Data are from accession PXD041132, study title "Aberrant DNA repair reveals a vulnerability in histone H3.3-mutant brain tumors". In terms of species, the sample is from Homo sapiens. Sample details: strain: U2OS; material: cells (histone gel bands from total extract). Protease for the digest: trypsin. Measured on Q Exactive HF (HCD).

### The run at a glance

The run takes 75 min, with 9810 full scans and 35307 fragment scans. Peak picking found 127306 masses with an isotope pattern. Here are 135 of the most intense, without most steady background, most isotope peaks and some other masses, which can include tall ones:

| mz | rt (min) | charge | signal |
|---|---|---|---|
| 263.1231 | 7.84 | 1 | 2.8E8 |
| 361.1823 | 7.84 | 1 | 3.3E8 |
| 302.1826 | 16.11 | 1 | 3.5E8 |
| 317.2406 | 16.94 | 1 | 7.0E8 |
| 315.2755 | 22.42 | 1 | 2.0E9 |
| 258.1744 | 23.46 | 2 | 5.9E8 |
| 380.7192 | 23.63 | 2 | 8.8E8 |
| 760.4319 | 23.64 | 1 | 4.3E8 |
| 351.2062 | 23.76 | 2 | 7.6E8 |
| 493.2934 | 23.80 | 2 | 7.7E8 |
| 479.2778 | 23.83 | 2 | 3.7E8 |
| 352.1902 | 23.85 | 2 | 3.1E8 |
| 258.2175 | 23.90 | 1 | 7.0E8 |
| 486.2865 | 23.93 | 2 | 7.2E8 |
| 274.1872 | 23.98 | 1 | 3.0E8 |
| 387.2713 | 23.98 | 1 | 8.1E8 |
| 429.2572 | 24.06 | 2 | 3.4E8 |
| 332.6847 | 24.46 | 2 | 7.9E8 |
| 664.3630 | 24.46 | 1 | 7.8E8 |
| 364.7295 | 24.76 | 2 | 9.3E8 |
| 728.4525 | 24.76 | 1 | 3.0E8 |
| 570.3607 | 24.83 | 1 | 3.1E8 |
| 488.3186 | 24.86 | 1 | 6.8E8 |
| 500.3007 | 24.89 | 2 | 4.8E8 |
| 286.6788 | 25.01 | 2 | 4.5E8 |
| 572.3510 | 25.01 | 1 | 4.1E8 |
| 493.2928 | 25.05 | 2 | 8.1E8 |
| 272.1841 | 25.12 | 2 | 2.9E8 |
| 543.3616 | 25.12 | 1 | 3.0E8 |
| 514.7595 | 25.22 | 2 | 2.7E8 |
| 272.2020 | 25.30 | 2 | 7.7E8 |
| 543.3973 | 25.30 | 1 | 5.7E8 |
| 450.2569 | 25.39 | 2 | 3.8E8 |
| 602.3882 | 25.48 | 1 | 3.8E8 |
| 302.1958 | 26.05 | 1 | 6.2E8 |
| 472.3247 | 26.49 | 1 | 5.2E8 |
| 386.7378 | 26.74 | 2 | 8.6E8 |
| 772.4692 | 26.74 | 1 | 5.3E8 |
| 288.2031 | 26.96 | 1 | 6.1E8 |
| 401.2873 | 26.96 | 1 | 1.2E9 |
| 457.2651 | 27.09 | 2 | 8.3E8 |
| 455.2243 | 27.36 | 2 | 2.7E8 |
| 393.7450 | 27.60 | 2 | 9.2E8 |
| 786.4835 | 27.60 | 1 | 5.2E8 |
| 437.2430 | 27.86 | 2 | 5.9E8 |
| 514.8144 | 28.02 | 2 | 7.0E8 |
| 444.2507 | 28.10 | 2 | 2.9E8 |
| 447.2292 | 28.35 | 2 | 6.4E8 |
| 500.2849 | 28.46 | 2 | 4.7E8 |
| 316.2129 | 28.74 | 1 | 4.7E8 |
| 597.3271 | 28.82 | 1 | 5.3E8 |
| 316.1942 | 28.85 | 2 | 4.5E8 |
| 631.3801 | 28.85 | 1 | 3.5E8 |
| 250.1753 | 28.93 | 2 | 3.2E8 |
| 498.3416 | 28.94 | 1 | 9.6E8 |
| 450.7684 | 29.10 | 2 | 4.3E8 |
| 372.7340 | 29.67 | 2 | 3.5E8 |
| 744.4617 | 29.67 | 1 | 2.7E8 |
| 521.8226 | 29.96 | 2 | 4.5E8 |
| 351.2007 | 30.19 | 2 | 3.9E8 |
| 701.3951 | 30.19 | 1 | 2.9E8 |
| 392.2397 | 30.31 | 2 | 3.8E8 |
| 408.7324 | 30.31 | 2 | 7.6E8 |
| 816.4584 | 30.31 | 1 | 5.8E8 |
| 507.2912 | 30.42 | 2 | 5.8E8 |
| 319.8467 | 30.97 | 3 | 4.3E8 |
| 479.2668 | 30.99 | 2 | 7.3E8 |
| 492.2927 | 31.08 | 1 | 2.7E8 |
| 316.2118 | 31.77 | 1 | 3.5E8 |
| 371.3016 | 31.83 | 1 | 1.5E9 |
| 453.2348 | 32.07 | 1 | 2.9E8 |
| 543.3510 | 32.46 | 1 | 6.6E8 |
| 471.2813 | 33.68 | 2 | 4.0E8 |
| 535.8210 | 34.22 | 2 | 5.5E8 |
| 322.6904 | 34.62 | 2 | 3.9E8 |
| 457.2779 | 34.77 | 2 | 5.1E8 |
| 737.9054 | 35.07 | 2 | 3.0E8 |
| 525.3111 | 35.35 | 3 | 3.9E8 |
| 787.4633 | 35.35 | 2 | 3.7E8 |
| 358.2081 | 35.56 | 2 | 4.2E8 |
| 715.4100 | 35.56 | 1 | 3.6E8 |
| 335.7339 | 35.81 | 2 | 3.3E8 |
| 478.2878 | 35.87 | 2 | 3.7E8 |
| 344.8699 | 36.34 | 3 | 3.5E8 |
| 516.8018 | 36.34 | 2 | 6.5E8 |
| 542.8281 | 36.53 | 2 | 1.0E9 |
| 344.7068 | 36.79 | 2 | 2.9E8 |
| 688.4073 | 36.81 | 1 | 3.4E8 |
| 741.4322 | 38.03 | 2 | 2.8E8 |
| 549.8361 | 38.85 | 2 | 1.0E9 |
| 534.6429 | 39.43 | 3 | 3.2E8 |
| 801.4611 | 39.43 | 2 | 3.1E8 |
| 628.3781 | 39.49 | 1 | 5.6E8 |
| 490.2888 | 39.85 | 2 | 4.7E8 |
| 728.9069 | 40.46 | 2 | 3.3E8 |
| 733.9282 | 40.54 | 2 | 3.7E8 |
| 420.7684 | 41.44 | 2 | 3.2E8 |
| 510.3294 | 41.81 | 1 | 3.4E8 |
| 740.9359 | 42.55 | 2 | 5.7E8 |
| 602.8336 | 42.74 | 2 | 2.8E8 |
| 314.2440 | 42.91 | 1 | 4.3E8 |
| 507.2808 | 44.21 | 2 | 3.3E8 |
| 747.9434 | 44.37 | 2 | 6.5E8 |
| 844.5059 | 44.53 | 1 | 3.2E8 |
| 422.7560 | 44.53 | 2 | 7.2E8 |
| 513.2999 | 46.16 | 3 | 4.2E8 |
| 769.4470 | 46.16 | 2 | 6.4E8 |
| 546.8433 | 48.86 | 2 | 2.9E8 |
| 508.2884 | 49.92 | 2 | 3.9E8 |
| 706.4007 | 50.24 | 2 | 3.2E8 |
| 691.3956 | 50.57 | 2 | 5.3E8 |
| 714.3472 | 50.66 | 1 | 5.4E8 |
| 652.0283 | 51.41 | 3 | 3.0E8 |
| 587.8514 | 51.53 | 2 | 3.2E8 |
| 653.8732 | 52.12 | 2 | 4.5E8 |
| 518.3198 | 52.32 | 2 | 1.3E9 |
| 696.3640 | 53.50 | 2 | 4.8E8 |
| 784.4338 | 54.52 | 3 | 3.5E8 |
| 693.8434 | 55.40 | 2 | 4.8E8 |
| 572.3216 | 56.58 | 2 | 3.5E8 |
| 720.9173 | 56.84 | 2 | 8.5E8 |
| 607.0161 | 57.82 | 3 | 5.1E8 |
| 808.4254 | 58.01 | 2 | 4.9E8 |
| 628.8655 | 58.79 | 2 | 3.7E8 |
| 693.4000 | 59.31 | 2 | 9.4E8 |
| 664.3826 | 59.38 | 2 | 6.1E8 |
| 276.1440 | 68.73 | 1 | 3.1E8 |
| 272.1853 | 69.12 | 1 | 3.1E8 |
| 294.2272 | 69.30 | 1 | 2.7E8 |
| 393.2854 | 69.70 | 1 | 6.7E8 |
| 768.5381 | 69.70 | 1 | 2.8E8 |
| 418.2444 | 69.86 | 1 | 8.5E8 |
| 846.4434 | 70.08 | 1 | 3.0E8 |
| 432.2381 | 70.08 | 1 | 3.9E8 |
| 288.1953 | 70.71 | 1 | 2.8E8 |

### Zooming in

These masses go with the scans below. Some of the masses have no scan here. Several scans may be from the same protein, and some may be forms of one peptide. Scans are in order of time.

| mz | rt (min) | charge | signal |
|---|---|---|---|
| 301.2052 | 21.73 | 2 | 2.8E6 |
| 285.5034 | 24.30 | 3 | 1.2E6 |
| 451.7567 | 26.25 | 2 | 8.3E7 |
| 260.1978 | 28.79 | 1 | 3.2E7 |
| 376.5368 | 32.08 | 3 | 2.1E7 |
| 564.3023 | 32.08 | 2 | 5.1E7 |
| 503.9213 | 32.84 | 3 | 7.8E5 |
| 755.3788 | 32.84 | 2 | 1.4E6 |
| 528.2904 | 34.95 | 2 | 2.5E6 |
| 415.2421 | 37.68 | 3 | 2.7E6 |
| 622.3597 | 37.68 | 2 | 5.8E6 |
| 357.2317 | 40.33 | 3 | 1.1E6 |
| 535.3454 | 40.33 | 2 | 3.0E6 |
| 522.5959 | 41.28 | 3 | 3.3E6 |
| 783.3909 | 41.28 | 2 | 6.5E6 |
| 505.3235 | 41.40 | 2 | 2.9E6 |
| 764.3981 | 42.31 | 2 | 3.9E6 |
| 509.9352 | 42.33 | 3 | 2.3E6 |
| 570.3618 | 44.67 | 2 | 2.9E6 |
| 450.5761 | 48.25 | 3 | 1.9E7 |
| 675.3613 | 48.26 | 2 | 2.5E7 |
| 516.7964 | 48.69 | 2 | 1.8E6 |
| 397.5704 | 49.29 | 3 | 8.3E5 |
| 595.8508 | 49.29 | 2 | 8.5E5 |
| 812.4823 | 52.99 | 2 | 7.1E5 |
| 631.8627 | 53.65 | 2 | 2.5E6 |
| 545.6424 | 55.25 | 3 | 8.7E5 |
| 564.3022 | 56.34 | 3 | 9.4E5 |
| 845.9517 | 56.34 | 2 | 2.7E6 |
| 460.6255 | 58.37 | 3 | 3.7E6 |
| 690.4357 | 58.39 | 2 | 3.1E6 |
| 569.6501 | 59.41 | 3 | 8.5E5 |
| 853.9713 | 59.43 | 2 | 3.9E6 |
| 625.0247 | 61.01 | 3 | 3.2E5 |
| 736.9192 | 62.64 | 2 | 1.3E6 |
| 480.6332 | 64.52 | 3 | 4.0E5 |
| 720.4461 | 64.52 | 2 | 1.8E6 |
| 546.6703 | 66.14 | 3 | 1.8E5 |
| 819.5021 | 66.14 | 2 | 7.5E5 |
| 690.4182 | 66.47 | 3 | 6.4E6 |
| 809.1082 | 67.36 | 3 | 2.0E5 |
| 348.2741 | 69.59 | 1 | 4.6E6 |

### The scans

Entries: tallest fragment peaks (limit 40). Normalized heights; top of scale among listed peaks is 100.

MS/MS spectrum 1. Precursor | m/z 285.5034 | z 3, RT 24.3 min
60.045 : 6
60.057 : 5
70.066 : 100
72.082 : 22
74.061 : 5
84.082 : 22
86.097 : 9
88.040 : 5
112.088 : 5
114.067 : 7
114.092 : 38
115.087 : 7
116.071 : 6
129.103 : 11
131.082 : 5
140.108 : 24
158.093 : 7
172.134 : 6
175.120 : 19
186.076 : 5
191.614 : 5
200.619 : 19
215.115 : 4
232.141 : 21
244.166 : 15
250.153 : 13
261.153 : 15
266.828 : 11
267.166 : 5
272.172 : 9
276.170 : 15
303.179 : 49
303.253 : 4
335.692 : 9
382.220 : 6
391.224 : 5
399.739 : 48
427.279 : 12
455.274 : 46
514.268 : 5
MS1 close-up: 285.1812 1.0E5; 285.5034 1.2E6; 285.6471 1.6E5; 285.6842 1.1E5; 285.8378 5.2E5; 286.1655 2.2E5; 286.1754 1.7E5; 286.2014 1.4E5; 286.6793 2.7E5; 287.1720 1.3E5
What each peak is:
- 70.066: imm. P
- 112.088: imm. R-NH3
- 158.093: y1-NH3+
- 175.120: y1+
- 200.619: y4++
- 215.115: y2-NH3+
- 232.141: y2+
- 303.179: y3+
- 335.692: y7++
- 382.220: y4-H2O+
- 427.279: a4+
- 455.274: b4+
Likeliest peptide: K[+56.0262]RGGPAGR (confidence 0.75) or [+56.0262]-KRGGPAGR (confidence 0.15)

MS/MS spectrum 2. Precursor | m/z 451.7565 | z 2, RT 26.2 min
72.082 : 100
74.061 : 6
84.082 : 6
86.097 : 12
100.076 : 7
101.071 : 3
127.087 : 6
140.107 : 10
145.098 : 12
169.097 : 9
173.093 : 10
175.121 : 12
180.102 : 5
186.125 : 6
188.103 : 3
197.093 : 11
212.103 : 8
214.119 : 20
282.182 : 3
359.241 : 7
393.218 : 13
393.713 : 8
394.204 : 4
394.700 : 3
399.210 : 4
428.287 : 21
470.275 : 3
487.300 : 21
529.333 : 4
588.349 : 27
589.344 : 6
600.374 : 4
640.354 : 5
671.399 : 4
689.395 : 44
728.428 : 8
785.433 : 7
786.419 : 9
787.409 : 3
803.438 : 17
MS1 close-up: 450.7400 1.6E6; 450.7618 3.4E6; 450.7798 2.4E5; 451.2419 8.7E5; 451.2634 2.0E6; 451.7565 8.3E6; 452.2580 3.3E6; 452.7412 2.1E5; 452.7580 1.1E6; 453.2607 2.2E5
What each peak is:
- 72.082: imm. V
- 74.061: imm. T
- 101.071: imm. Q
- 175.121: y1+
- 186.125: a2+
- 197.093: b2-NH3+
- 214.119: b2+
- 359.241: y2+
- 393.218: y6-H2O++
- 393.713: y6-NH3++
- 470.275: y3-NH3+
- 487.300: y3+
- 588.349: y4+
- 689.395: y5+
- 785.433: y6-H2O+
- 786.419: y6-NH3+
- 803.438: y6+
Likeliest peptide: VNTTQK[+56.0262]R (confidence 0.90)

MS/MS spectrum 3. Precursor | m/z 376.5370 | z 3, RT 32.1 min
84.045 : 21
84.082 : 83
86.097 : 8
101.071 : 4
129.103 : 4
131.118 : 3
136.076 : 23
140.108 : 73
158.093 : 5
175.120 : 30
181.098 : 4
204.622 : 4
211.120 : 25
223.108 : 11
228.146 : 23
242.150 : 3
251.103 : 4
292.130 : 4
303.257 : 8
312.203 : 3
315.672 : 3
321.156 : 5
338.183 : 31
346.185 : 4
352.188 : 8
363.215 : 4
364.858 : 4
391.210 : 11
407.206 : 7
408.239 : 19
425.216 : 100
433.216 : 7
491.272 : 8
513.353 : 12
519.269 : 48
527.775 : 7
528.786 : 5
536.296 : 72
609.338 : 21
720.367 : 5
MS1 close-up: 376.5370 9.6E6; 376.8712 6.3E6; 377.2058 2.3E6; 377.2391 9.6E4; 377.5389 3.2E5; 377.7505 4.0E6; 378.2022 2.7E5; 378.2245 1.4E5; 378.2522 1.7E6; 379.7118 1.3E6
What each peak is:
- 84.045: imm. Q-NH3
- 101.071: imm. Q
- 136.076: imm. Y
- 158.093: y1-NH3+
- 175.120: y1+
- 211.120: b2-NH3+
- 223.108: SY-CO internal
- 228.146: b2+
- 251.103: SY internal
- 292.130: YQ internal
- 321.156: y2-NH3+
- 338.183: y2+
- 363.215: a3+
- 391.210: b3+
- 407.206: y3-H2O+
- 425.216: y3+
- 491.272: a4+
- 519.269: b4+
- 528.786: y7++
- 609.338: y4+
- 720.367: y5-NH3+
Likeliest peptide: ARYQK[+56.0262]SYR (confidence 0.90)

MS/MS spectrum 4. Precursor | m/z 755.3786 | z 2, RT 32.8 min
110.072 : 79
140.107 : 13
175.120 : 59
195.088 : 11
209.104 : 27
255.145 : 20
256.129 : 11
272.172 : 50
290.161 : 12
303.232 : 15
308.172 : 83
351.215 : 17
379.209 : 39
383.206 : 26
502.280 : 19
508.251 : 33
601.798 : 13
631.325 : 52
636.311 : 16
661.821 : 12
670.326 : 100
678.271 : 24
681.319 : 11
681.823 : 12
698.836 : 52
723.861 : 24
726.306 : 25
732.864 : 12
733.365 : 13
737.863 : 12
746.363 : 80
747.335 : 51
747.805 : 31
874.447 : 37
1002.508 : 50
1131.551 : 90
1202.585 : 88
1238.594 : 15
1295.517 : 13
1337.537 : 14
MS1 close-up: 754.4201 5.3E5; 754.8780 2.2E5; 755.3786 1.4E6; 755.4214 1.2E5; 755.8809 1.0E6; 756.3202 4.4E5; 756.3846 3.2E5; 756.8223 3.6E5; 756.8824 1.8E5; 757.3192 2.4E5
What each peak is:
- 110.072: imm. H
- 175.120: y1+
- 195.088: GH internal
- 209.104: HA internal
- 255.145: y2-NH3+
- 272.172: y2+
- 290.161: b3-H2O+
- 308.172: b3+
- 351.215: a4+
- 379.209: b4+
- 502.280: y4+
- 508.251: b5+
- 601.798: y10++
- 631.325: y5+
- 636.311: b6+
- 670.326: y11++
- 698.836: y12++
- 874.447: y7+
- 1002.508: y8+
- 1131.551: y9+
- 1202.585: y10+
- 1238.594: b11+
Likeliest peptide: LGHAEQKDEMVPR (confidence 0.99)

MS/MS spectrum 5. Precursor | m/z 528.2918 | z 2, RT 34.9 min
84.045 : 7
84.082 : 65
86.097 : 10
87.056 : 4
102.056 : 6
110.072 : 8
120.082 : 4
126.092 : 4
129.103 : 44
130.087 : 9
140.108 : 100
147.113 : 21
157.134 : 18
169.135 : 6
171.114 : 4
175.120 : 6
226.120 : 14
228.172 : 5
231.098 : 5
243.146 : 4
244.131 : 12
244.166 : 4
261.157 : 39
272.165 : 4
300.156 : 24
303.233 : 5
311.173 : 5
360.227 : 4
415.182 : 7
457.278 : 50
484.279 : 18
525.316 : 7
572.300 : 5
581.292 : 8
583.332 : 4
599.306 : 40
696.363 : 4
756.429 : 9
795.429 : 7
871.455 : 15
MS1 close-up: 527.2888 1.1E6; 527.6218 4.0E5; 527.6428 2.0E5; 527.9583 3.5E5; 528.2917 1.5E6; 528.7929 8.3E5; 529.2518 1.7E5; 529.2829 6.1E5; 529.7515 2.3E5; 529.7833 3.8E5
What each peak is:
- 84.082: imm. K-NH3
- 87.056: imm. N
- 129.103: y1-H2O+
- 130.087: y1-NH3+
- 147.113: y1+
- 157.134: a1+
- 243.146: y2-H2O+
- 244.131: y2-NH3+
- 261.157: y2+
- 300.156: b2+
- 311.173: PVN internal
- 360.227: y3+
- 415.182: DK[+56.0262]D internal
- 457.278: y4+
- 484.279: b3+
- 572.300: y5+
- 581.292: b4-H2O+
- 599.306: b4+
- 696.363: b5+
- 756.429: y6+
- 795.429: b6+
- 871.455: y7+
Likeliest peptide: [+56.0262]-KDK[+56.0262]DPVNK (confidence 0.85) or something else (confidence 0.15)

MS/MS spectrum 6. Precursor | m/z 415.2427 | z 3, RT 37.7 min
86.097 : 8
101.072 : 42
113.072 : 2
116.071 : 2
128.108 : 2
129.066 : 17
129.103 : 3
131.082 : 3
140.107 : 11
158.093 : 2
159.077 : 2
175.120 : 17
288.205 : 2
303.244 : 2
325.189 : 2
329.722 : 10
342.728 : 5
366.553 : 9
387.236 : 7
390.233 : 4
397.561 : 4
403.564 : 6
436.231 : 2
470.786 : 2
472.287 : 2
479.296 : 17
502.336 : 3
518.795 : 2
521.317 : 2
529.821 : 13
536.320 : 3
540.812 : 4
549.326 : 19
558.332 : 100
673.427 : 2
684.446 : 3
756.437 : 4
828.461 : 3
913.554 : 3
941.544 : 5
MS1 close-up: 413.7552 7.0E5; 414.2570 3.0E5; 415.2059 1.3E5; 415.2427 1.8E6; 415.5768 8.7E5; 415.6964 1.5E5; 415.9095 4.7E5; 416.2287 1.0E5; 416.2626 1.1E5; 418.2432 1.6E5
What each peak is:
- 86.097: imm. L/I
- 101.072: a2+
- 129.066: b2+
- 131.082: GT-CO internal
- 158.093: a3+
- 159.077: GT internal
- 175.120: y1+
- 288.205: y2+
- 329.722: y5++
- 387.236: y6++
- 470.786: y7-NH3++
- 479.296: y7++
- 502.336: y4+
- 529.821: y8++
- 549.326: y9-H2O++
- 558.332: y9++
- 756.437: y6-NH3+
Likeliest peptide: GAGTK[+56.0262]DRTLIR (confidence 0.90)

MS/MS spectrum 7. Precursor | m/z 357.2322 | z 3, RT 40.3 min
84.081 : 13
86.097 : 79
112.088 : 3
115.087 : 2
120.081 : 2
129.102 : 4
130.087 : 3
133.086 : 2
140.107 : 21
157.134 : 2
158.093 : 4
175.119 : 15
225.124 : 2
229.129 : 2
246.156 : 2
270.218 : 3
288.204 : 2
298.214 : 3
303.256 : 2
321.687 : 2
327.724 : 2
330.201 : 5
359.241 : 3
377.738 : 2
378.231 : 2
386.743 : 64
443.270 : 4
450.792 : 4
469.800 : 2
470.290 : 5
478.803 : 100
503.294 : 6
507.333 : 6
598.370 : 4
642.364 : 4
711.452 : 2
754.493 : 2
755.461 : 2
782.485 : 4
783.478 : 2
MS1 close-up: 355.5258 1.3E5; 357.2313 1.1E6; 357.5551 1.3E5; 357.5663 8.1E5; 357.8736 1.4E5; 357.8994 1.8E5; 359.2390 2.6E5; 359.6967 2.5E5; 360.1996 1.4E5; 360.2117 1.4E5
What each peak is:
- 86.097: imm. L/I
- 112.088: imm. R-NH3
- 158.093: y1-NH3+
- 175.119: y1+
- 229.129: y2-NH3+
- 246.156: y2+
- 270.218: a2+
- 298.214: b2+
- 321.687: y6-NH3++
- 330.201: y6++
- 359.241: y3+
- 377.738: y7-H2O++
- 378.231: y7-NH3++
- 386.743: y7++
- 469.800: y8-H2O++
- 470.290: y8-NH3++
- 478.803: y8++
- 503.294: y5+
- 642.364: y6-NH3+
- 711.452: b6+
Likeliest peptide: LK[+56.0262]IRGSLAR (confidence 0.90)

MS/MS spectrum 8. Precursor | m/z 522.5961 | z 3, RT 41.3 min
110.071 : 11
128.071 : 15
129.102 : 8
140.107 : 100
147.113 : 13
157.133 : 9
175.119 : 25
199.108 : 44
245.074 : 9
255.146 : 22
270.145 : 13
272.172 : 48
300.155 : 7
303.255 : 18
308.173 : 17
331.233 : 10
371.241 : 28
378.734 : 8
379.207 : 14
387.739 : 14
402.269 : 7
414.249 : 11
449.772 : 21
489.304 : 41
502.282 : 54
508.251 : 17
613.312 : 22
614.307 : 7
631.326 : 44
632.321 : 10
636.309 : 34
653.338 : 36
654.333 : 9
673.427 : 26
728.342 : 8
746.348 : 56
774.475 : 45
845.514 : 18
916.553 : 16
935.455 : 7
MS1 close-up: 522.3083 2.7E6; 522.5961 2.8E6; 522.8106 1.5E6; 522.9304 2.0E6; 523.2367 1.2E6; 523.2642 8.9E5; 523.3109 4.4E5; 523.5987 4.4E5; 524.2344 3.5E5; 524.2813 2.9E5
Relative to scan 4, the neutral mass is about 56.02 Da heavier. Shared peaks include that scan's b3+, b4+, b5+, b6+, y1+, y2+, y4+ and y5+.
What each peak is:
- 110.071: imm. H
- 175.119: y1+
- 255.146: y2-NH3+
- 272.172: y2+
- 300.155: K[+56.0262]D internal
- 308.173: b3+
- 371.241: y3+
- 379.207: b4+
- 502.282: y4+
- 508.251: b5+
- 613.312: y5-H2O+
- 631.326: y5+
- 636.309: b6+
- 728.342: y6-H2O+
- 746.348: y6+
- 935.455: b8+
Likeliest peptide: LGHAEQK[+56.0262]DEMVPR (confidence 0.90)

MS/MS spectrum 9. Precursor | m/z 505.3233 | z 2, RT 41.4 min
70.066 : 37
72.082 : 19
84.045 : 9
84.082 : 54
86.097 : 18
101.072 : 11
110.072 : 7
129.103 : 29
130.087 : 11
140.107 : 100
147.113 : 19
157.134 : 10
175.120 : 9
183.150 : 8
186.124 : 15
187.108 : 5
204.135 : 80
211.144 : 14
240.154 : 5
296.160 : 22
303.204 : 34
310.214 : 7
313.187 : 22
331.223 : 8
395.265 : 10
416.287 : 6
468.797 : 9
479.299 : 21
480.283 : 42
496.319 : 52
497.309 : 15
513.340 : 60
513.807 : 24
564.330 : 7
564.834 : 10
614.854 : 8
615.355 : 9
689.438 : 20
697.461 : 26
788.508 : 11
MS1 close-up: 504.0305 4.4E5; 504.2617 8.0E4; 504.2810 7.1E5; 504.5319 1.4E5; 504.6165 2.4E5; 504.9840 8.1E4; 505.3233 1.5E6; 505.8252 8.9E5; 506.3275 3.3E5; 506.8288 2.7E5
What each peak is:
- 70.066: imm. P
- 72.082: imm. V
- 84.045: imm. Q-NH3
- 84.082: imm. K-NH3
- 86.097: imm. L/I
- 101.072: a1+
- 129.103: y1-H2O+
- 130.087: y1-NH3+
- 147.113: y1+
- 183.150: PL-CO internal
- 186.124: y2-H2O+
- 187.108: y2-NH3+
- 204.135: y2+
- 211.144: PL internal
- 296.160: b2-NH3+
- 303.204: y3+
- 310.214: PLV internal
- 313.187: b2+
- 395.265: K[+56.0262]PL internal
- 416.287: y4+
- 479.299: b3-H2O+
- 480.283: b3-NH3+
- 496.319: precursor-H2O++
- 497.309: b3+
- 513.340: y5+
- 689.438: b5-H2O+
- 697.461: y6+
- 788.508: b6-H2O+
Likeliest peptide: QK[+56.0262]K[+56.0262]PLVGK (confidence 0.90)

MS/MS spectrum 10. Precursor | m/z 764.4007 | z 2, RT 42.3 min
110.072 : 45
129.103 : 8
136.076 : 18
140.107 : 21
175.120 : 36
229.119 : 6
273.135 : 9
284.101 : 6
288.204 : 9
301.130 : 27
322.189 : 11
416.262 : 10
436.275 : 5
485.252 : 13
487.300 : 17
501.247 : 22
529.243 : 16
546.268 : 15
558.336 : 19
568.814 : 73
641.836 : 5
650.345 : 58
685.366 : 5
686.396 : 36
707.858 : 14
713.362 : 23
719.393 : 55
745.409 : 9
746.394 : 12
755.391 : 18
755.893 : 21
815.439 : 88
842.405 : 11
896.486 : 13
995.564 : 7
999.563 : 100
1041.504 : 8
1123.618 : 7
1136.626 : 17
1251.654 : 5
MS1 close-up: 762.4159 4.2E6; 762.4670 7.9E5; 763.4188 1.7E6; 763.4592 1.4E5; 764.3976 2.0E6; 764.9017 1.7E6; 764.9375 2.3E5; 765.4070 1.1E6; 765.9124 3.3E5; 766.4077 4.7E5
What each peak is:
- 110.072: imm. H
- 136.076: imm. Y
- 175.120: y1+
- 229.119: b2+
- 273.135: YH-CO internal
- 288.204: y2+
- 301.130: YH internal
- 322.189: HK[+56.0262] internal
- 416.262: y3+
- 485.252: YHK[+56.0262] internal
- 487.300: y4+
- 501.247: a4+
- 529.243: b4+
- 558.336: y5+
- 568.814: y9++
- 641.836: y10-NH3++
- 650.345: y10++
- 685.366: a5+
- 686.396: y6+
- 707.858: y11++
- 713.362: b5+
- 755.391: precursor-H2O++
- 755.893: precursor-NH3++
- 815.439: y7+
- 842.405: b6+
- 999.563: y8+
- 1041.504: b8+
- 1136.626: y9+
Likeliest peptide: LDYHK[+56.0262]EQAAQLR (confidence 0.90)

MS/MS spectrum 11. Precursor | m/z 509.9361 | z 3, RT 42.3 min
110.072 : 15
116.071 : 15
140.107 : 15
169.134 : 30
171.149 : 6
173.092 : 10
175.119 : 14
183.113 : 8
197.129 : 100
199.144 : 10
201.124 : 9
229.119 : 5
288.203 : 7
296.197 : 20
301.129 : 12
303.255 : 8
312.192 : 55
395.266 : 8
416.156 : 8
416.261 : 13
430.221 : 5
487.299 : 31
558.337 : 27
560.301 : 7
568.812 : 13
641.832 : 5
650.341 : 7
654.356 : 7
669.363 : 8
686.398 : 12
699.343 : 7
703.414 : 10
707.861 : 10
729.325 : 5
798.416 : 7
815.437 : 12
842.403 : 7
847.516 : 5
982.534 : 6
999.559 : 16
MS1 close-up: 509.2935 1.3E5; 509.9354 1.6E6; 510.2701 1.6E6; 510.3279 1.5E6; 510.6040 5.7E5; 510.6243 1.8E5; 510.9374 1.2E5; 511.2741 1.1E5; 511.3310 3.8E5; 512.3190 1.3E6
The same neutral mass as scan 10, in a different charge state and at about the same time. Shared peaks include scan 10's y4+, y5+, y6+, y7+, y8+, y9++, y10++ and y11++.
What each peak is:
- 110.072: imm. H
- 175.119: y1+
- 201.124: a2+
- 229.119: b2+
- 288.203: y2+
- 301.129: YH internal
- 416.156: DYH internal
- 416.261: y3+
- 487.299: y4+
- 558.337: y5+
- 560.301: y9-NH3++
- 568.812: y9++
- 641.832: y10-NH3++
- 650.341: y10++
- 669.363: y6-NH3+
- 686.398: y6+
- 699.343: y11-NH3++
- 707.861: y11++
- 798.416: y7-NH3+
- 815.437: y7+
- 842.403: b6+
- 982.534: y8-NH3+
- 999.559: y8+
Likeliest peptide: LDYHK[+56.0262]EQAAQLR (confidence 0.90)

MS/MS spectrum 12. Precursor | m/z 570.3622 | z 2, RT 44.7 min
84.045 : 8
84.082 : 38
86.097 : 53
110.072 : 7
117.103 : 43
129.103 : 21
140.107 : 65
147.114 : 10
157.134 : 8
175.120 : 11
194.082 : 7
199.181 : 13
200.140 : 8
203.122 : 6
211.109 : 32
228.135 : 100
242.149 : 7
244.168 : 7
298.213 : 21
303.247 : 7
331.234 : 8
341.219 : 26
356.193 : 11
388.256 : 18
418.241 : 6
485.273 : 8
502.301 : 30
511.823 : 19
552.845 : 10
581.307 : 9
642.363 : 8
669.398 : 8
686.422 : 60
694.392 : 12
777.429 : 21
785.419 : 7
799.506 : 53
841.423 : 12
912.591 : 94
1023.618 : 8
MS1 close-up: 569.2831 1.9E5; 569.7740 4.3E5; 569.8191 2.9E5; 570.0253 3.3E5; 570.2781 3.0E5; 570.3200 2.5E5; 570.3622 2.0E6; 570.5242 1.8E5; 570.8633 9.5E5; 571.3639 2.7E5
What each peak is:
- 84.045: imm. Q-NH3
- 84.082: imm. K-NH3
- 86.097: imm. L/I
- 129.103: y1-H2O+
- 147.114: y1+
- 200.140: a2+
- 211.109: b2-NH3+
- 228.135: b2+
- 242.149: QL internal
- 298.213: IK[+56.0262] internal
- 331.234: y2+
- 341.219: b3+
- 356.193: K[+56.0262]NG internal
- 388.256: y3+
- 485.273: y4-NH3+
- 502.301: y4+
- 669.398: y5-NH3+
- 686.422: y5+
- 799.506: y6+
- 912.591: y7+
- 1023.618: y8-NH3+
Likeliest peptide: VQLIK[+56.0262]NGK[+56.0262]K (confidence 0.90)

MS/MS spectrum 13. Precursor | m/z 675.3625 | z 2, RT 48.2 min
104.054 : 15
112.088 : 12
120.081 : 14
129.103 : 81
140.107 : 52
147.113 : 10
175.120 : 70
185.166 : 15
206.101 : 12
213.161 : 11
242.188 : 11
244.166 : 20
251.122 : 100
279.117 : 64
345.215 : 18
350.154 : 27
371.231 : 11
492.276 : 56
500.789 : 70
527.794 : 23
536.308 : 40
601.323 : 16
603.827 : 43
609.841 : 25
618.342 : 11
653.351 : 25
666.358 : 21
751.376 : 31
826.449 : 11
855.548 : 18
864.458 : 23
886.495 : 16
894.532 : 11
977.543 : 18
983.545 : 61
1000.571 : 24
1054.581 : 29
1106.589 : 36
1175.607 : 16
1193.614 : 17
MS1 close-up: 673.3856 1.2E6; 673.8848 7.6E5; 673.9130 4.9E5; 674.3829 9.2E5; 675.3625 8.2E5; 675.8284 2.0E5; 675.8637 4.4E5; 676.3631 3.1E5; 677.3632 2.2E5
What each peak is:
- 104.054: imm. M
- 112.088: imm. R-NH3
- 120.081: imm. F
- 175.120: y1+
- 251.122: a2+
- 279.117: b2+
- 350.154: b3+
- 492.276: y7-NH3++
- 500.789: y7++
- 527.794: y8-NH3++
- 536.308: y8++
- 601.323: y4-NH3+
- 609.841: y9++
- 618.342: y4+
- 666.358: precursor-H2O++
- 886.495: y6-NH3+
- 983.545: y7-NH3+
- 1000.571: y7+
- 1054.581: y8-NH3+
- 1175.607: b9+
Likeliest peptide: MFAPTK[+56.0262]TWRR (confidence 0.90)

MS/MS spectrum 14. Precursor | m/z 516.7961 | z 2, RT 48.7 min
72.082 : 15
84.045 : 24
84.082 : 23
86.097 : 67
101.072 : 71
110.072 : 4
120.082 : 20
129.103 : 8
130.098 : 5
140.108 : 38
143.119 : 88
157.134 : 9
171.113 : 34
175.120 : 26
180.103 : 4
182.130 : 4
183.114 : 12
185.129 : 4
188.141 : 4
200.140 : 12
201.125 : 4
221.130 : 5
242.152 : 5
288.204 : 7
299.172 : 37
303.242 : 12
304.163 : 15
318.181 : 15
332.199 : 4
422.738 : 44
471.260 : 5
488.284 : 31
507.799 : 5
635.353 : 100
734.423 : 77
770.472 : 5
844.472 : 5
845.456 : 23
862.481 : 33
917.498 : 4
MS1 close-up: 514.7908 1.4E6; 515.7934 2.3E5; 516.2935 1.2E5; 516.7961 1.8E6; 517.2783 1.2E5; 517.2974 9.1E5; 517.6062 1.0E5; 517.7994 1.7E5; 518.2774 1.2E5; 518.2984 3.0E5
What each peak is:
- 72.082: imm. V
- 84.045: imm. E-H2O
- 86.097: imm. L/I
- 101.072: imm. Q
- 120.082: imm. F
- 143.119: a2+
- 171.113: b2+
- 175.120: y1+
- 242.152: LQ internal
- 299.172: b3+
- 304.163: y2+
- 318.181: y4++
- 332.199: FK[+56.0262] internal
- 422.738: y6-H2O++
- 471.260: y3-NH3+
- 488.284: y3+
- 635.353: y4+
- 734.423: y5+
- 844.472: y6-H2O+
- 845.456: y6-NH3+
- 862.481: y6+
Likeliest peptide: GLQVFK[+56.0262]ER (confidence 0.90)

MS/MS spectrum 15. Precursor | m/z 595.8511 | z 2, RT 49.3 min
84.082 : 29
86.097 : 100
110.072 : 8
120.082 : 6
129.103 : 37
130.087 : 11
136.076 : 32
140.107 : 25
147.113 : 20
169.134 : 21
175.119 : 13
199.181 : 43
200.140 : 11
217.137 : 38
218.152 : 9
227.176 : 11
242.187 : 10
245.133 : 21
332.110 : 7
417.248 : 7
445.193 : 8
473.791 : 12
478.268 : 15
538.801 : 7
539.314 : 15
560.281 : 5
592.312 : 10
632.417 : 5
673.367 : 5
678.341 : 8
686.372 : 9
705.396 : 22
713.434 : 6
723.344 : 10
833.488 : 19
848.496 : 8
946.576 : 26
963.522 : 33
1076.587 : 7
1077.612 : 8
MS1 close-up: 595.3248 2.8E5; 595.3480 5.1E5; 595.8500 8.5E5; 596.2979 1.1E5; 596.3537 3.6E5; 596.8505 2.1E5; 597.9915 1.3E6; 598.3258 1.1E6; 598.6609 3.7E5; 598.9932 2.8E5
What each peak is:
- 84.082: imm. K-NH3
- 86.097: imm. L/I
- 129.103: y1-H2O+
- 130.087: y1-NH3+
- 136.076: imm. Y
- 147.113: y1+
- 200.140: y2-H2O+
- 217.137: a2+
- 218.152: y2+
- 242.187: LK internal
- 245.133: b2+
- 417.248: y7++
- 473.791: y8++
- 478.268: y4+
- 539.314: y9++
- 592.312: y5+
- 705.396: y6+
- 713.434: b6+
- 833.488: y7+
- 946.576: y8+
- 1077.612: y9+
Likeliest peptide: IMLKLNPYAK (confidence 0.99)

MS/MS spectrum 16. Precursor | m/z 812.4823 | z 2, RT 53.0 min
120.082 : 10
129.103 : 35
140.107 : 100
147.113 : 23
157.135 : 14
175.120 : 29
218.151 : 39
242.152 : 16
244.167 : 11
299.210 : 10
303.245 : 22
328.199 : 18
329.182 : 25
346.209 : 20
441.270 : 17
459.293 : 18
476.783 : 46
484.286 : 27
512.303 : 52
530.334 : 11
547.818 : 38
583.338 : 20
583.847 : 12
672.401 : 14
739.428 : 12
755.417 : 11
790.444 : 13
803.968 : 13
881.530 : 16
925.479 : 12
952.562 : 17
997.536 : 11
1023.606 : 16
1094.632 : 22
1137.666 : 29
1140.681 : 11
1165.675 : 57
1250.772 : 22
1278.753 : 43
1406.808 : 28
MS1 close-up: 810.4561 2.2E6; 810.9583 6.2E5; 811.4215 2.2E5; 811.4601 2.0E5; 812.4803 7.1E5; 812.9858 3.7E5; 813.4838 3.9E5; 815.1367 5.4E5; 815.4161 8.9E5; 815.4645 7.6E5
What each peak is:
- 129.103: y1-H2O+
- 147.113: y1+
- 218.151: y2+
- 242.152: LQ internal
- 328.199: y3-H2O+
- 329.182: y3-NH3+
- 346.209: y3+
- 441.270: b8++
- 459.293: y4+
- 476.783: b9++
- 484.286: b4+
- 512.303: b10++
- 530.334: y5+
- 547.818: b11++
- 583.338: b12++
- 672.401: y7+
- 739.428: b15++
- 803.968: precursor-NH3++
- 881.530: b8+
- 952.562: b9+
- 1023.606: b10+
- 1094.632: b11+
- 1140.681: y12+
- 1165.675: b12+
- 1278.753: b13+
- 1406.808: b14+
Likeliest peptide: LRVDK[+56.0262]AAAAAAALQAK (confidence 0.65) or something else (confidence 0.35)

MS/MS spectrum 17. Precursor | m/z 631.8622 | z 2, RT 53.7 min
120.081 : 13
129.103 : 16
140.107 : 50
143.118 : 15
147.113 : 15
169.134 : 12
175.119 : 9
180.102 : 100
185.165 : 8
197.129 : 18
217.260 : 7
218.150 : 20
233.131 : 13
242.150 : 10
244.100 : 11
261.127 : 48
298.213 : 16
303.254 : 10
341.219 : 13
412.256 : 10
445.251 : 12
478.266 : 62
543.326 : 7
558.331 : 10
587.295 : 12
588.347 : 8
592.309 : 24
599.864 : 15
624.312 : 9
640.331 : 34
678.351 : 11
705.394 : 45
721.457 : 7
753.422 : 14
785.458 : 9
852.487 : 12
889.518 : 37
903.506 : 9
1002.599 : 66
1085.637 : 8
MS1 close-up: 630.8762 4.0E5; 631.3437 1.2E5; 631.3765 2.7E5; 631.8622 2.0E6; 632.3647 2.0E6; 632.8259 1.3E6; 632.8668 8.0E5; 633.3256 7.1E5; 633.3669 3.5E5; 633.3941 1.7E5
Compared with scan 15, this peptide measures about 72.02 Da heavier. Recurring here: that scan's y1+, y2+, y4+, y5+ and y6+. Moved by the same mass: scan 15's b6+ to 785.458.
What each peak is:
- 129.103: y1-H2O+
- 147.113: y1+
- 197.129: b2-CH4SO+
- 218.150: y2+
- 233.131: a2+
- 261.127: b2+
- 298.213: LK[+56.0262] internal
- 412.256: K[+56.0262]LN internal
- 445.251: M[+15.9949]LK[+56.0262] internal
- 478.266: y4+
- 558.331: b4+
- 592.309: y5+
- 599.864: precursor-CH4SO++
- 705.394: y6+
- 721.457: b6-CH4SO+
- 785.458: b6+
- 889.518: y7+
- 1002.599: y8+
- 1085.637: y9-CH4SO+
Likeliest peptide: IM[+15.9949]LK[+56.0262]LNPYAK (confidence 0.90)

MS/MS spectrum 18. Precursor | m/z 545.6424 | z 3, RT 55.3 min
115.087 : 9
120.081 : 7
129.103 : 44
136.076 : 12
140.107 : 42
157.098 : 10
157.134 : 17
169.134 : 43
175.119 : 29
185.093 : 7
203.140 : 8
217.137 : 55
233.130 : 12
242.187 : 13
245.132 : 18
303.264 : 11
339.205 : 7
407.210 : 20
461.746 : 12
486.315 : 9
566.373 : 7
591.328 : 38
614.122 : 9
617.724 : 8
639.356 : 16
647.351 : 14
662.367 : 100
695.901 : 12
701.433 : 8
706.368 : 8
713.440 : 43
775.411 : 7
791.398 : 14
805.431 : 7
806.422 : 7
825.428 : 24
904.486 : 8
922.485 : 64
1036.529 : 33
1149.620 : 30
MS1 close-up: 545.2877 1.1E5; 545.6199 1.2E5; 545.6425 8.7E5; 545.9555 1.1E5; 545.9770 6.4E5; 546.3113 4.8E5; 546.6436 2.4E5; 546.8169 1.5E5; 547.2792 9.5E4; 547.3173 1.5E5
Against scan 15, the neutral mass is about 444.22 Da heavier. The peaks in common include that scan's b2+ and b6+. Moved by the same mass: scan 15's y1+ to 591.328 (y4+ here), y2+ to 662.367 (y5+ here), y4+ to 922.485 (y7+ here), y5+ to 1036.529 (y8+ here), y6+ to 1149.620 (y9+ here).
What each peak is:
- 136.076: imm. Y
- 175.119: y1+
- 217.137: a2+
- 242.187: LK internal
- 245.132: b2+
- 407.210: y3+
- 461.746: y7++
- 486.315: b4+
- 591.328: y4+
- 639.356: y10++
- 662.367: y5+
- 695.901: y11++
- 713.440: b6+
- 825.428: y6+
- 922.485: y7+
- 1036.529: y8+
- 1149.620: y9+
Likeliest peptide: IMLKLNPYAK[+56.0262]TMR (confidence 0.90)

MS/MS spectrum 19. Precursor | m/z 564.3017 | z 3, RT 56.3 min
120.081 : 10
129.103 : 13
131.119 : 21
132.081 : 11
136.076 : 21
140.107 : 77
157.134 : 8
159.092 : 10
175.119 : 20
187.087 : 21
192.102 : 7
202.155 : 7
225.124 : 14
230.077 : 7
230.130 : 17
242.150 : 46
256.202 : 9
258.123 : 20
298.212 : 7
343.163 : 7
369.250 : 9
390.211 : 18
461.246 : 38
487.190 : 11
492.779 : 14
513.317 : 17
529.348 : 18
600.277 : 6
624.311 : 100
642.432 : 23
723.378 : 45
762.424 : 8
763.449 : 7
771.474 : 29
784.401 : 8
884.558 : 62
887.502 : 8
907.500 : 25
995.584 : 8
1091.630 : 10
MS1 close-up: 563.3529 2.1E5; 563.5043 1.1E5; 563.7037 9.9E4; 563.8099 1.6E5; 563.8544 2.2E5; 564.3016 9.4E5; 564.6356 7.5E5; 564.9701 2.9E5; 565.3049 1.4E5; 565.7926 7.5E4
What each peak is:
- 136.076: imm. Y
- 159.092: imm. W
- 175.119: y1+
- 230.077: ND internal
- 230.130: a2+
- 258.123: b2+
- 298.212: IK[+56.0262] internal
- 343.163: NDI internal
- 369.250: K[+56.0262]K[+56.0262] internal
- 390.211: y3+
- 461.246: y4+
- 487.190: b4+
- 600.277: b5+
- 624.311: y5+
- 723.378: y6+
- 784.401: b6+
- 907.500: y7+
- 1091.630: y8+
Likeliest peptide: AWNDIK[+56.0262]K[+56.0262]VYASQR (confidence 0.90)

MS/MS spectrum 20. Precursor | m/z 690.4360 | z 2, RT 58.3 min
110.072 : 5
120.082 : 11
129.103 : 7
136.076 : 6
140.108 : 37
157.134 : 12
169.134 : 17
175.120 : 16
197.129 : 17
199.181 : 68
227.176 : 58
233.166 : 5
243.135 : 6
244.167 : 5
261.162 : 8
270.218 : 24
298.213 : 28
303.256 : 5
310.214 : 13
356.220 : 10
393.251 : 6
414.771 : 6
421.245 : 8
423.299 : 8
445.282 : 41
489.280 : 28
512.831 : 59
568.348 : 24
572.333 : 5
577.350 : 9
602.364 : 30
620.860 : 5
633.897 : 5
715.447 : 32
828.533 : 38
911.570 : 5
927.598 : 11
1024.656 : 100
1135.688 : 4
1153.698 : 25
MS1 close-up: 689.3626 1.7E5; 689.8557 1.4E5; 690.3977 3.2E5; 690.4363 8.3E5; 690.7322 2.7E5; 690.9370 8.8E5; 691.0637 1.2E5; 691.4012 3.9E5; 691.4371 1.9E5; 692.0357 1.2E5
What each peak is:
- 169.134: PV-CO internal
- 175.120: y1+
- 197.129: PV internal
- 199.181: a2+
- 227.176: b2+
- 243.135: LE internal
- 310.214: PVL internal
- 356.220: b3+
- 414.771: y7++
- 423.299: PVLL internal
- 489.280: y4+
- 512.831: y9++
- 568.348: y10-H2O++
- 577.350: y10++
- 602.364: y5+
- 633.897: y11++
- 715.447: y6+
- 828.533: y7+
- 927.598: y8+
- 1024.656: y9+
- 1135.688: y10-H2O+
- 1153.698: y10+
Likeliest peptide: LLEPVLLLGKER (confidence 0.99)

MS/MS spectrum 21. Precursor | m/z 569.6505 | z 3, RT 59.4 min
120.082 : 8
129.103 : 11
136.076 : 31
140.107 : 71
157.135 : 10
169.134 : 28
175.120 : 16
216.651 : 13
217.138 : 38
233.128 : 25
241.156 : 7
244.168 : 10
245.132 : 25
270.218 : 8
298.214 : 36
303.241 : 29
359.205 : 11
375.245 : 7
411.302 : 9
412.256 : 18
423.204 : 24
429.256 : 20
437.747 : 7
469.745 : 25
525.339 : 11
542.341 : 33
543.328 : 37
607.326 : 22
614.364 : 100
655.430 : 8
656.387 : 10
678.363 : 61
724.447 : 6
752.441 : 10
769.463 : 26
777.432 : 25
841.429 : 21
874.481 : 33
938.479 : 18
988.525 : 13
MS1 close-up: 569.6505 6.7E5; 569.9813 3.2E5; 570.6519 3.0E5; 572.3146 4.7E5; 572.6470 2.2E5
What each peak is:
- 136.076: imm. Y
- 175.120: y1+
- 217.138: a2+
- 245.132: b2+
- 359.205: y3-CH4SO+
- 411.302: LK[+56.0262]L internal
- 412.256: K[+56.0262]LN internal
- 423.204: y3+
- 429.256: MLK[+56.0262] internal
- 437.747: y7-CH4SO++
- 469.745: y7++
- 525.339: LK[+56.0262]LN internal
- 542.341: b4+
- 543.328: y4-CH4SO+
- 607.326: y4+
- 614.364: y5-CH4SO+
- 655.430: b5+
- 678.363: y5+
- 752.441: b6-NH3+
- 769.463: b6+
- 777.432: y6-CH4SO+
- 841.429: y6+
- 874.481: y7-CH4SO+
- 938.479: y7+
- 988.525: y8-CH4SO+
Likeliest peptide: IMLK[+56.0262]LNPYAK[+56.0262]TM[+15.9949]R (confidence 0.85) or something else (confidence 0.15)

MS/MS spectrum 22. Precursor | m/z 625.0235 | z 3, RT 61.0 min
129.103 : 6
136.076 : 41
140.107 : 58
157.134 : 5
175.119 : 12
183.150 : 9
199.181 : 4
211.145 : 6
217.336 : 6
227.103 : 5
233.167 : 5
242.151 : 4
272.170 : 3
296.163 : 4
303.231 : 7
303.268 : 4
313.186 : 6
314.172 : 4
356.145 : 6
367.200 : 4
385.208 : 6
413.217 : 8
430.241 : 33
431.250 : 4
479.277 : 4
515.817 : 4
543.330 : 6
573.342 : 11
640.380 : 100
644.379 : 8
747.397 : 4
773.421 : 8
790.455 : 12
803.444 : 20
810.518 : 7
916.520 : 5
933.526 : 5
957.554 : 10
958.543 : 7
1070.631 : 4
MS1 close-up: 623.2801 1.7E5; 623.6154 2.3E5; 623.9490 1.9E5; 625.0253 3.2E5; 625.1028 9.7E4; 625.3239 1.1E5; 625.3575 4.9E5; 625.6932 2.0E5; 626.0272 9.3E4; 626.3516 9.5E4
What each peak is:
- 136.076: imm. Y
- 175.119: y1+
- 183.150: PL-CO internal
- 211.145: PL internal
- 233.167: a2+
- 242.151: LQ internal
- 272.170: y5++
- 296.163: EK[+56.0262]-H2O internal
- 313.186: QK[+56.0262] internal
- 314.172: EK[+56.0262] internal
- 367.200: K[+56.0262]AE-H2O internal
- 385.208: K[+56.0262]AE internal
- 413.217: y4-NH3+
- 430.241: y4+
- 479.277: b7++
- 543.330: y5+
- 573.342: b4+
- 640.380: y6+
- 644.379: b5+
- 773.421: b6+
- 803.444: y7+
- 916.520: y8+
- 957.554: b7+
- 1070.631: b8+
Likeliest peptide: FLQK[+56.0262]AEK[+56.0262]LYPLPSAR (confidence 0.75) or something else (confidence 0.25)

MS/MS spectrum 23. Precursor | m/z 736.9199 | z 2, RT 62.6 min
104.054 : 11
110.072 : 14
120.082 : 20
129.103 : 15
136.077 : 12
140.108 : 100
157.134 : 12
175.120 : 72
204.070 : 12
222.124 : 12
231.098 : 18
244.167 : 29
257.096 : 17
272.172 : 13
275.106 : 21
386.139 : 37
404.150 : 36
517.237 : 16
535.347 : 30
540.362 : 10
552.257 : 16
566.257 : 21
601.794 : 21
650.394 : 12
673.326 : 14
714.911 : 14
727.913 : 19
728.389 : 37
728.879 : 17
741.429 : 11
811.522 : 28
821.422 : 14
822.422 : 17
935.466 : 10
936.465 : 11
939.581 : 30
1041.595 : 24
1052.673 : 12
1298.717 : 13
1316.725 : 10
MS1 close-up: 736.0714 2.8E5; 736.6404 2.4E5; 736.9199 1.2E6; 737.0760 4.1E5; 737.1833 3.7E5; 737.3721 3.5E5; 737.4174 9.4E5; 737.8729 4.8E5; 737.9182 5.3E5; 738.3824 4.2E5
What each peak is:
- 104.054: imm. M
- 175.120: y1+
- 231.098: TE internal
- 257.096: b2-H2O+
- 275.106: b2+
- 386.139: b3-H2O+
- 404.150: b3+
- 517.237: b4+
- 535.347: y9++
- 540.362: y4-NH3+
- 650.394: y11++
- 727.913: precursor-H2O++
- 811.522: y7-NH3+
- 939.581: y8-NH3+
- 1298.717: b11+
Likeliest peptide: [+42.0106]-MTELQSALLLRR (confidence 0.40) or something else (confidence 0.60)

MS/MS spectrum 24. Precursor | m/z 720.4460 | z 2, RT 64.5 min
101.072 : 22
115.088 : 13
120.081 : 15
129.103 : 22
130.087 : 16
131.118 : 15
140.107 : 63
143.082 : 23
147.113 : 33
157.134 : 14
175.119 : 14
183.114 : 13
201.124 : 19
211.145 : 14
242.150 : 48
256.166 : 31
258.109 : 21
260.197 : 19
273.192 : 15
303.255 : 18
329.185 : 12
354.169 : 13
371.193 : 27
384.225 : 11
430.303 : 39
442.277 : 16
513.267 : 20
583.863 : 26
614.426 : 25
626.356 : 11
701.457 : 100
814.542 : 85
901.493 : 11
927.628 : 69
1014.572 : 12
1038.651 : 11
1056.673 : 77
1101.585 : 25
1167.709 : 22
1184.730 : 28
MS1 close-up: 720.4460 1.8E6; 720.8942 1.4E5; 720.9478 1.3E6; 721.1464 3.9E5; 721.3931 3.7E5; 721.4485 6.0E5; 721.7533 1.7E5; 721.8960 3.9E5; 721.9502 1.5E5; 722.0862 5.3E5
What each peak is:
- 101.072: imm. Q
- 115.088: a2+
- 129.103: y1-H2O+
- 130.087: y1-NH3+
- 143.082: b2+
- 147.113: y1+
- 183.114: LS-H2O internal
- 201.124: LS internal
- 242.150: LQ internal
- 256.166: b3+
- 258.109: QE internal
- 260.197: y2+
- 329.185: SK[+56.0262]G internal
- 371.193: LQE internal
- 384.225: b4+
- 430.303: y4+
- 513.267: b5+
- 583.863: y10-H2O++
- 614.426: y5+
- 626.356: b6+
- 701.457: y6+
- 814.542: y7+
- 927.628: y8+
- 1038.651: y9-H2O+
- 1056.673: y9+
- 1167.709: y10-NH3+
- 1184.730: y10+
Likeliest peptide: AALQELLSK[+56.0262]GLIK (confidence 0.90)

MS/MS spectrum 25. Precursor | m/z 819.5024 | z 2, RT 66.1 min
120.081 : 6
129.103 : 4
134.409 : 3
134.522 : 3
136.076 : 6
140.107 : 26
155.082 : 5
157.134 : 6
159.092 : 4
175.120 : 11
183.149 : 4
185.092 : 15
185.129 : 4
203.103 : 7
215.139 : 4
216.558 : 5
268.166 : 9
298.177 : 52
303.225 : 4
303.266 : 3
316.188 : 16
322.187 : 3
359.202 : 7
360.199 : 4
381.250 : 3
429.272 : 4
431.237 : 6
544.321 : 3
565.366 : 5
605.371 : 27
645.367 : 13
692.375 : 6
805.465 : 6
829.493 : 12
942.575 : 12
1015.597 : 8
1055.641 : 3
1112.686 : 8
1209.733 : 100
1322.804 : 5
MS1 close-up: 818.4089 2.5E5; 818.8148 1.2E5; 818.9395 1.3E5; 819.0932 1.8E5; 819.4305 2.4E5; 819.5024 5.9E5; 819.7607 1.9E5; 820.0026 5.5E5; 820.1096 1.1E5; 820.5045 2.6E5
What each peak is:
- 155.082: PG internal
- 157.134: IA-CO internal
- 175.120: y1+
- 185.092: b2-H2O+
- 185.129: IA internal
- 203.103: b2+
- 215.139: TL internal
- 268.166: LPG internal
- 298.177: b3-H2O+
- 316.188: b3+
- 360.199: y3+
- 381.250: LLPG internal
- 429.272: b4+
- 431.237: y4+
- 544.321: y5+
- 605.371: y11++
- 645.367: y6+
- 829.493: y7+
- 942.575: y8+
- 1112.686: y10+
- 1209.733: y11+
Likeliest peptide: TTLLPGLLK[+56.0262]TIAANR (confidence 0.90)

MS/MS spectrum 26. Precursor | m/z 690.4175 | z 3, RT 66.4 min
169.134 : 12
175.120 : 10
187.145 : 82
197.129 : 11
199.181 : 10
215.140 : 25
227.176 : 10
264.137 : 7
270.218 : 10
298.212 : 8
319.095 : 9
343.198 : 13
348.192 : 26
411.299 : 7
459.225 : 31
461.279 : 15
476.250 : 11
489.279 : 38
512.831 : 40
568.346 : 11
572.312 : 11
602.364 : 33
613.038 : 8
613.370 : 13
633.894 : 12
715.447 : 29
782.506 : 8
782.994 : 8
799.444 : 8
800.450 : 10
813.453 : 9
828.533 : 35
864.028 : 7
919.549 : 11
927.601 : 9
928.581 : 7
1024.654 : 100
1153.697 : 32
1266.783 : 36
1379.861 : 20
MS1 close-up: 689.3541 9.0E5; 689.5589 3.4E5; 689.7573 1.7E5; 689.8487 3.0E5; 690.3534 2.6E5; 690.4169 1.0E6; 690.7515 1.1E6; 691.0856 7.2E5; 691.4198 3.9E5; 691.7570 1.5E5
Against scan 20, this peptide measures about 689.37 Da heavier. Shared peaks include scan 20's y5+, y6+, y7+, y8+, y9+, y9++, y10+ and y11++.
What each peak is:
- 175.120: y1+
- 187.145: a2+
- 197.129: b2-H2O+
- 199.181: LL-CO internal
- 215.140: b2+
- 227.176: LL internal
- 270.218: K[+56.0262]L-CO internal
- 298.212: K[+56.0262]L internal
- 343.198: b3+
- 348.192: YK[+56.0262] internal
- 411.299: K[+56.0262]LL internal
- 461.279: YK[+56.0262]L internal
- 476.250: QYK[+56.0262] internal
- 489.279: y4+
- 512.831: y9++
- 568.346: y10-H2O++
- 602.364: y5+
- 633.894: y11++
- 715.447: y6+
- 828.533: y7+
- 864.028: y14++
- 919.549: y15-NH3++
- 927.601: y8+
- 1024.654: y9+
- 1153.697: y10+
- 1266.783: y11+
- 1379.861: y12+
Likeliest peptide: TLQYK[+56.0262]LLEPVLLLGKER (confidence 0.90)

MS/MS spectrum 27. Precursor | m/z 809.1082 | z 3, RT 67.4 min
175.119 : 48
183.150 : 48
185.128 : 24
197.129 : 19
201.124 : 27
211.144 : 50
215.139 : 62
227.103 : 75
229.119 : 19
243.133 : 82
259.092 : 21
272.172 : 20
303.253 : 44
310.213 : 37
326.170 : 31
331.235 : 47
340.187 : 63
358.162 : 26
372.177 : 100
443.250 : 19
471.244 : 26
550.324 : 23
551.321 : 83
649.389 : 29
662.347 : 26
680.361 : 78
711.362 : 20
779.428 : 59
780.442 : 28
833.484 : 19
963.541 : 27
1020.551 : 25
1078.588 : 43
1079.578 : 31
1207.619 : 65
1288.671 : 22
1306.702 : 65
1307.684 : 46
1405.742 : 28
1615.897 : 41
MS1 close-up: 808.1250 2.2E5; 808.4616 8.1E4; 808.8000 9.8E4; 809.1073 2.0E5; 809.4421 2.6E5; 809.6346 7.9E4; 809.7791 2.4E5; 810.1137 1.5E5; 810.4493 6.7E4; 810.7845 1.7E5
What each peak is:
- 183.150: LP-CO internal
- 197.129: VP internal
- 201.124: EV-CO internal
- 211.144: LP internal
- 215.139: a2+
- 227.103: PE internal
- 229.119: EV internal
- 243.133: b2+
- 259.092: EE internal
- 310.213: PLV internal
- 326.170: EVP internal
- 331.235: y2+
- 340.187: PEL internal
- 358.162: EEV internal
- 372.177: b3+
- 443.250: a4+
- 471.244: b4+
- 550.324: PELPL internal
- 551.321: y4+
- 649.389: PELPLV internal
- 662.347: y5-H2O+
- 680.361: y5+
- 779.428: y6+
- 963.541: y7+
- 1020.551: b9+
- 1078.588: y8+
- 1207.619: y9+
- 1288.671: y10-H2O+
- 1306.702: y10+
- 1405.742: y11+
- 1615.897: y13+
Likeliest peptide: IEEVPELPLVVEDK[+56.0262]VEGYK[+56.0262]K (confidence 0.90)

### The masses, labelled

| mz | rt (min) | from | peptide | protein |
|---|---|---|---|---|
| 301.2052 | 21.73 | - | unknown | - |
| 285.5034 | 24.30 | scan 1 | K[+56.0262]RGGPAGR (site uncertain) | RCC2 |
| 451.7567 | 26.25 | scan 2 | VNTTQK[+56.0262]R | RPL4 |
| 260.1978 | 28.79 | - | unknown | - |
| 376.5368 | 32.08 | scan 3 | ARYQK[+56.0262]SYR | RPS16 |
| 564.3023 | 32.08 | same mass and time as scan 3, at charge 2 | ARYQK[+56.0262]SYR | RPS16 |
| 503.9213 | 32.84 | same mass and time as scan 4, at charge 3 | LGHAEQKDEMVPR | RCC2 |
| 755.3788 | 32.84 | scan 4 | LGHAEQKDEMVPR | RCC2 |
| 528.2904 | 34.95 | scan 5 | [+56.0262]-KDK[+56.0262]DPVNK | RPS25 |
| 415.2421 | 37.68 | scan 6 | GAGTK[+56.0262]DRTLIR | ANXA11 |
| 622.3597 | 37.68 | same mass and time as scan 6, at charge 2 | GAGTK[+56.0262]DRTLIR | ANXA11 |
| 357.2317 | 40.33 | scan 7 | LK[+56.0262]IRGSLAR | RPS25 |
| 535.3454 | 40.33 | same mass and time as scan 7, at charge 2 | LK[+56.0262]IRGSLAR | RPS25 |
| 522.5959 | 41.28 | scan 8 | LGHAEQK[+56.0262]DEMVPR | RCC2 |
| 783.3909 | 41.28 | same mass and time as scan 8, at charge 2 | LGHAEQK[+56.0262]DEMVPR | RCC2 |
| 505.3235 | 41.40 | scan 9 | QK[+56.0262]K[+56.0262]PLVGK | RPL4 |
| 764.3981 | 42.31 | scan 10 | LDYHK[+56.0262]EQAAQLR | RFC3 |
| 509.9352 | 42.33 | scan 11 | LDYHK[+56.0262]EQAAQLR | RFC3 |
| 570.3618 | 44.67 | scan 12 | VQLIK[+56.0262]NGK[+56.0262]K | RPS23 |
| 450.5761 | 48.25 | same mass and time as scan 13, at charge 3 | MFAPTK[+56.0262]TWRR | RPL4 |
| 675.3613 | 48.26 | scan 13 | MFAPTK[+56.0262]TWRR | RPL4 |
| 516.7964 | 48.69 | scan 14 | GLQVFK[+56.0262]ER | FARSB |
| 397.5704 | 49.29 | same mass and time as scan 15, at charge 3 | IMLKLNPYAK | RPL4 |
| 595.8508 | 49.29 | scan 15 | IMLKLNPYAK | RPL4 |
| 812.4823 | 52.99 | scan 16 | LRVDK[+56.0262]AAAAAAALQAK (uncertain) | RPL4, if the peptide is right |
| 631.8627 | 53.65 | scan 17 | IM[+15.9949]LK[+56.0262]LNPYAK | RPL4 |
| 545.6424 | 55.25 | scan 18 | IMLKLNPYAK[+56.0262]TMR | RPL4 |
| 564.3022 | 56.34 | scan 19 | AWNDIK[+56.0262]K[+56.0262]VYASQR | RPL4 |
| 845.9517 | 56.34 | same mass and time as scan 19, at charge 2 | AWNDIK[+56.0262]K[+56.0262]VYASQR | RPL4 |
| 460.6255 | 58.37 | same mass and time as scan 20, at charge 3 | LLEPVLLLGKER | RPS16 |
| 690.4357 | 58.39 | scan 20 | LLEPVLLLGKER | RPS16 |
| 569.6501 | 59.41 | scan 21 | IMLK[+56.0262]LNPYAK[+56.0262]TM[+15.9949]R | RPL4 |
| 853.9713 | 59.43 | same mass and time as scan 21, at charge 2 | IMLK[+56.0262]LNPYAK[+56.0262]TM[+15.9949]R | RPL4 |
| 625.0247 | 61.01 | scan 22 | FLQK[+56.0262]AEK[+56.0262]LYPLPSAR (uncertain) | DNAJB14, if the peptide is right |
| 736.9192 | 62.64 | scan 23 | [+42.0106]-MTELQSALLLRR (only a guess) | UBE2G1, if the peptide is right |
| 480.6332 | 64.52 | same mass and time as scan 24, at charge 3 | AALQELLSK[+56.0262]GLIK | RPS25 |
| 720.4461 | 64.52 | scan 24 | AALQELLSK[+56.0262]GLIK | RPS25 |
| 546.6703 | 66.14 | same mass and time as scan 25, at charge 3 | TTLLPGLLK[+56.0262]TIAANR | FARSB |
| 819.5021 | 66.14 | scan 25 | TTLLPGLLK[+56.0262]TIAANR | FARSB |
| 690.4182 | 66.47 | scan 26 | TLQYK[+56.0262]LLEPVLLLGKER | RPS16 |
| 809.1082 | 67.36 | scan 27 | IEEVPELPLVVEDK[+56.0262]VEGYK[+56.0262]K | RPL4 |
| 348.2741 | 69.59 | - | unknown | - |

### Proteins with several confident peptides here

- Scans 1, 4 and 8: 2 peptides of Protein RCC2 (RCC2, Q9P258). These scans cover residues 27-34 and 362-374 of its 522 residues.
- Scans 2, 9, 13, 15, 17, 18, 19, 21 and 27: 7 peptides of Large ribosomal subunit protein uL4 (RPL4, P36578). These scans cover residues 101-110, 115-121, 144-163, 176-188, 324-336 and 392-399 of its 427 residues. Scan 16 may belong here too.
- Scans 3, 20 and 26: 3 peptides of Small ribosomal subunit protein uS9 (RPS16, P62249). These scans cover residues 46-62 and 139-146 of its 146 residues.
- Scans 5, 7 and 24: 3 peptides of Small ribosomal subunit protein eS25 (RPS25, P62851). These scans cover residues 18-25 and 77-98 of its 125 residues.
- Scans 14 and 25: 2 peptides of Phenylalanine--tRNA ligase beta subunit (FARSB, Q9NSD9). These scans cover residues 83-90 and 452-466 of its 589 residues.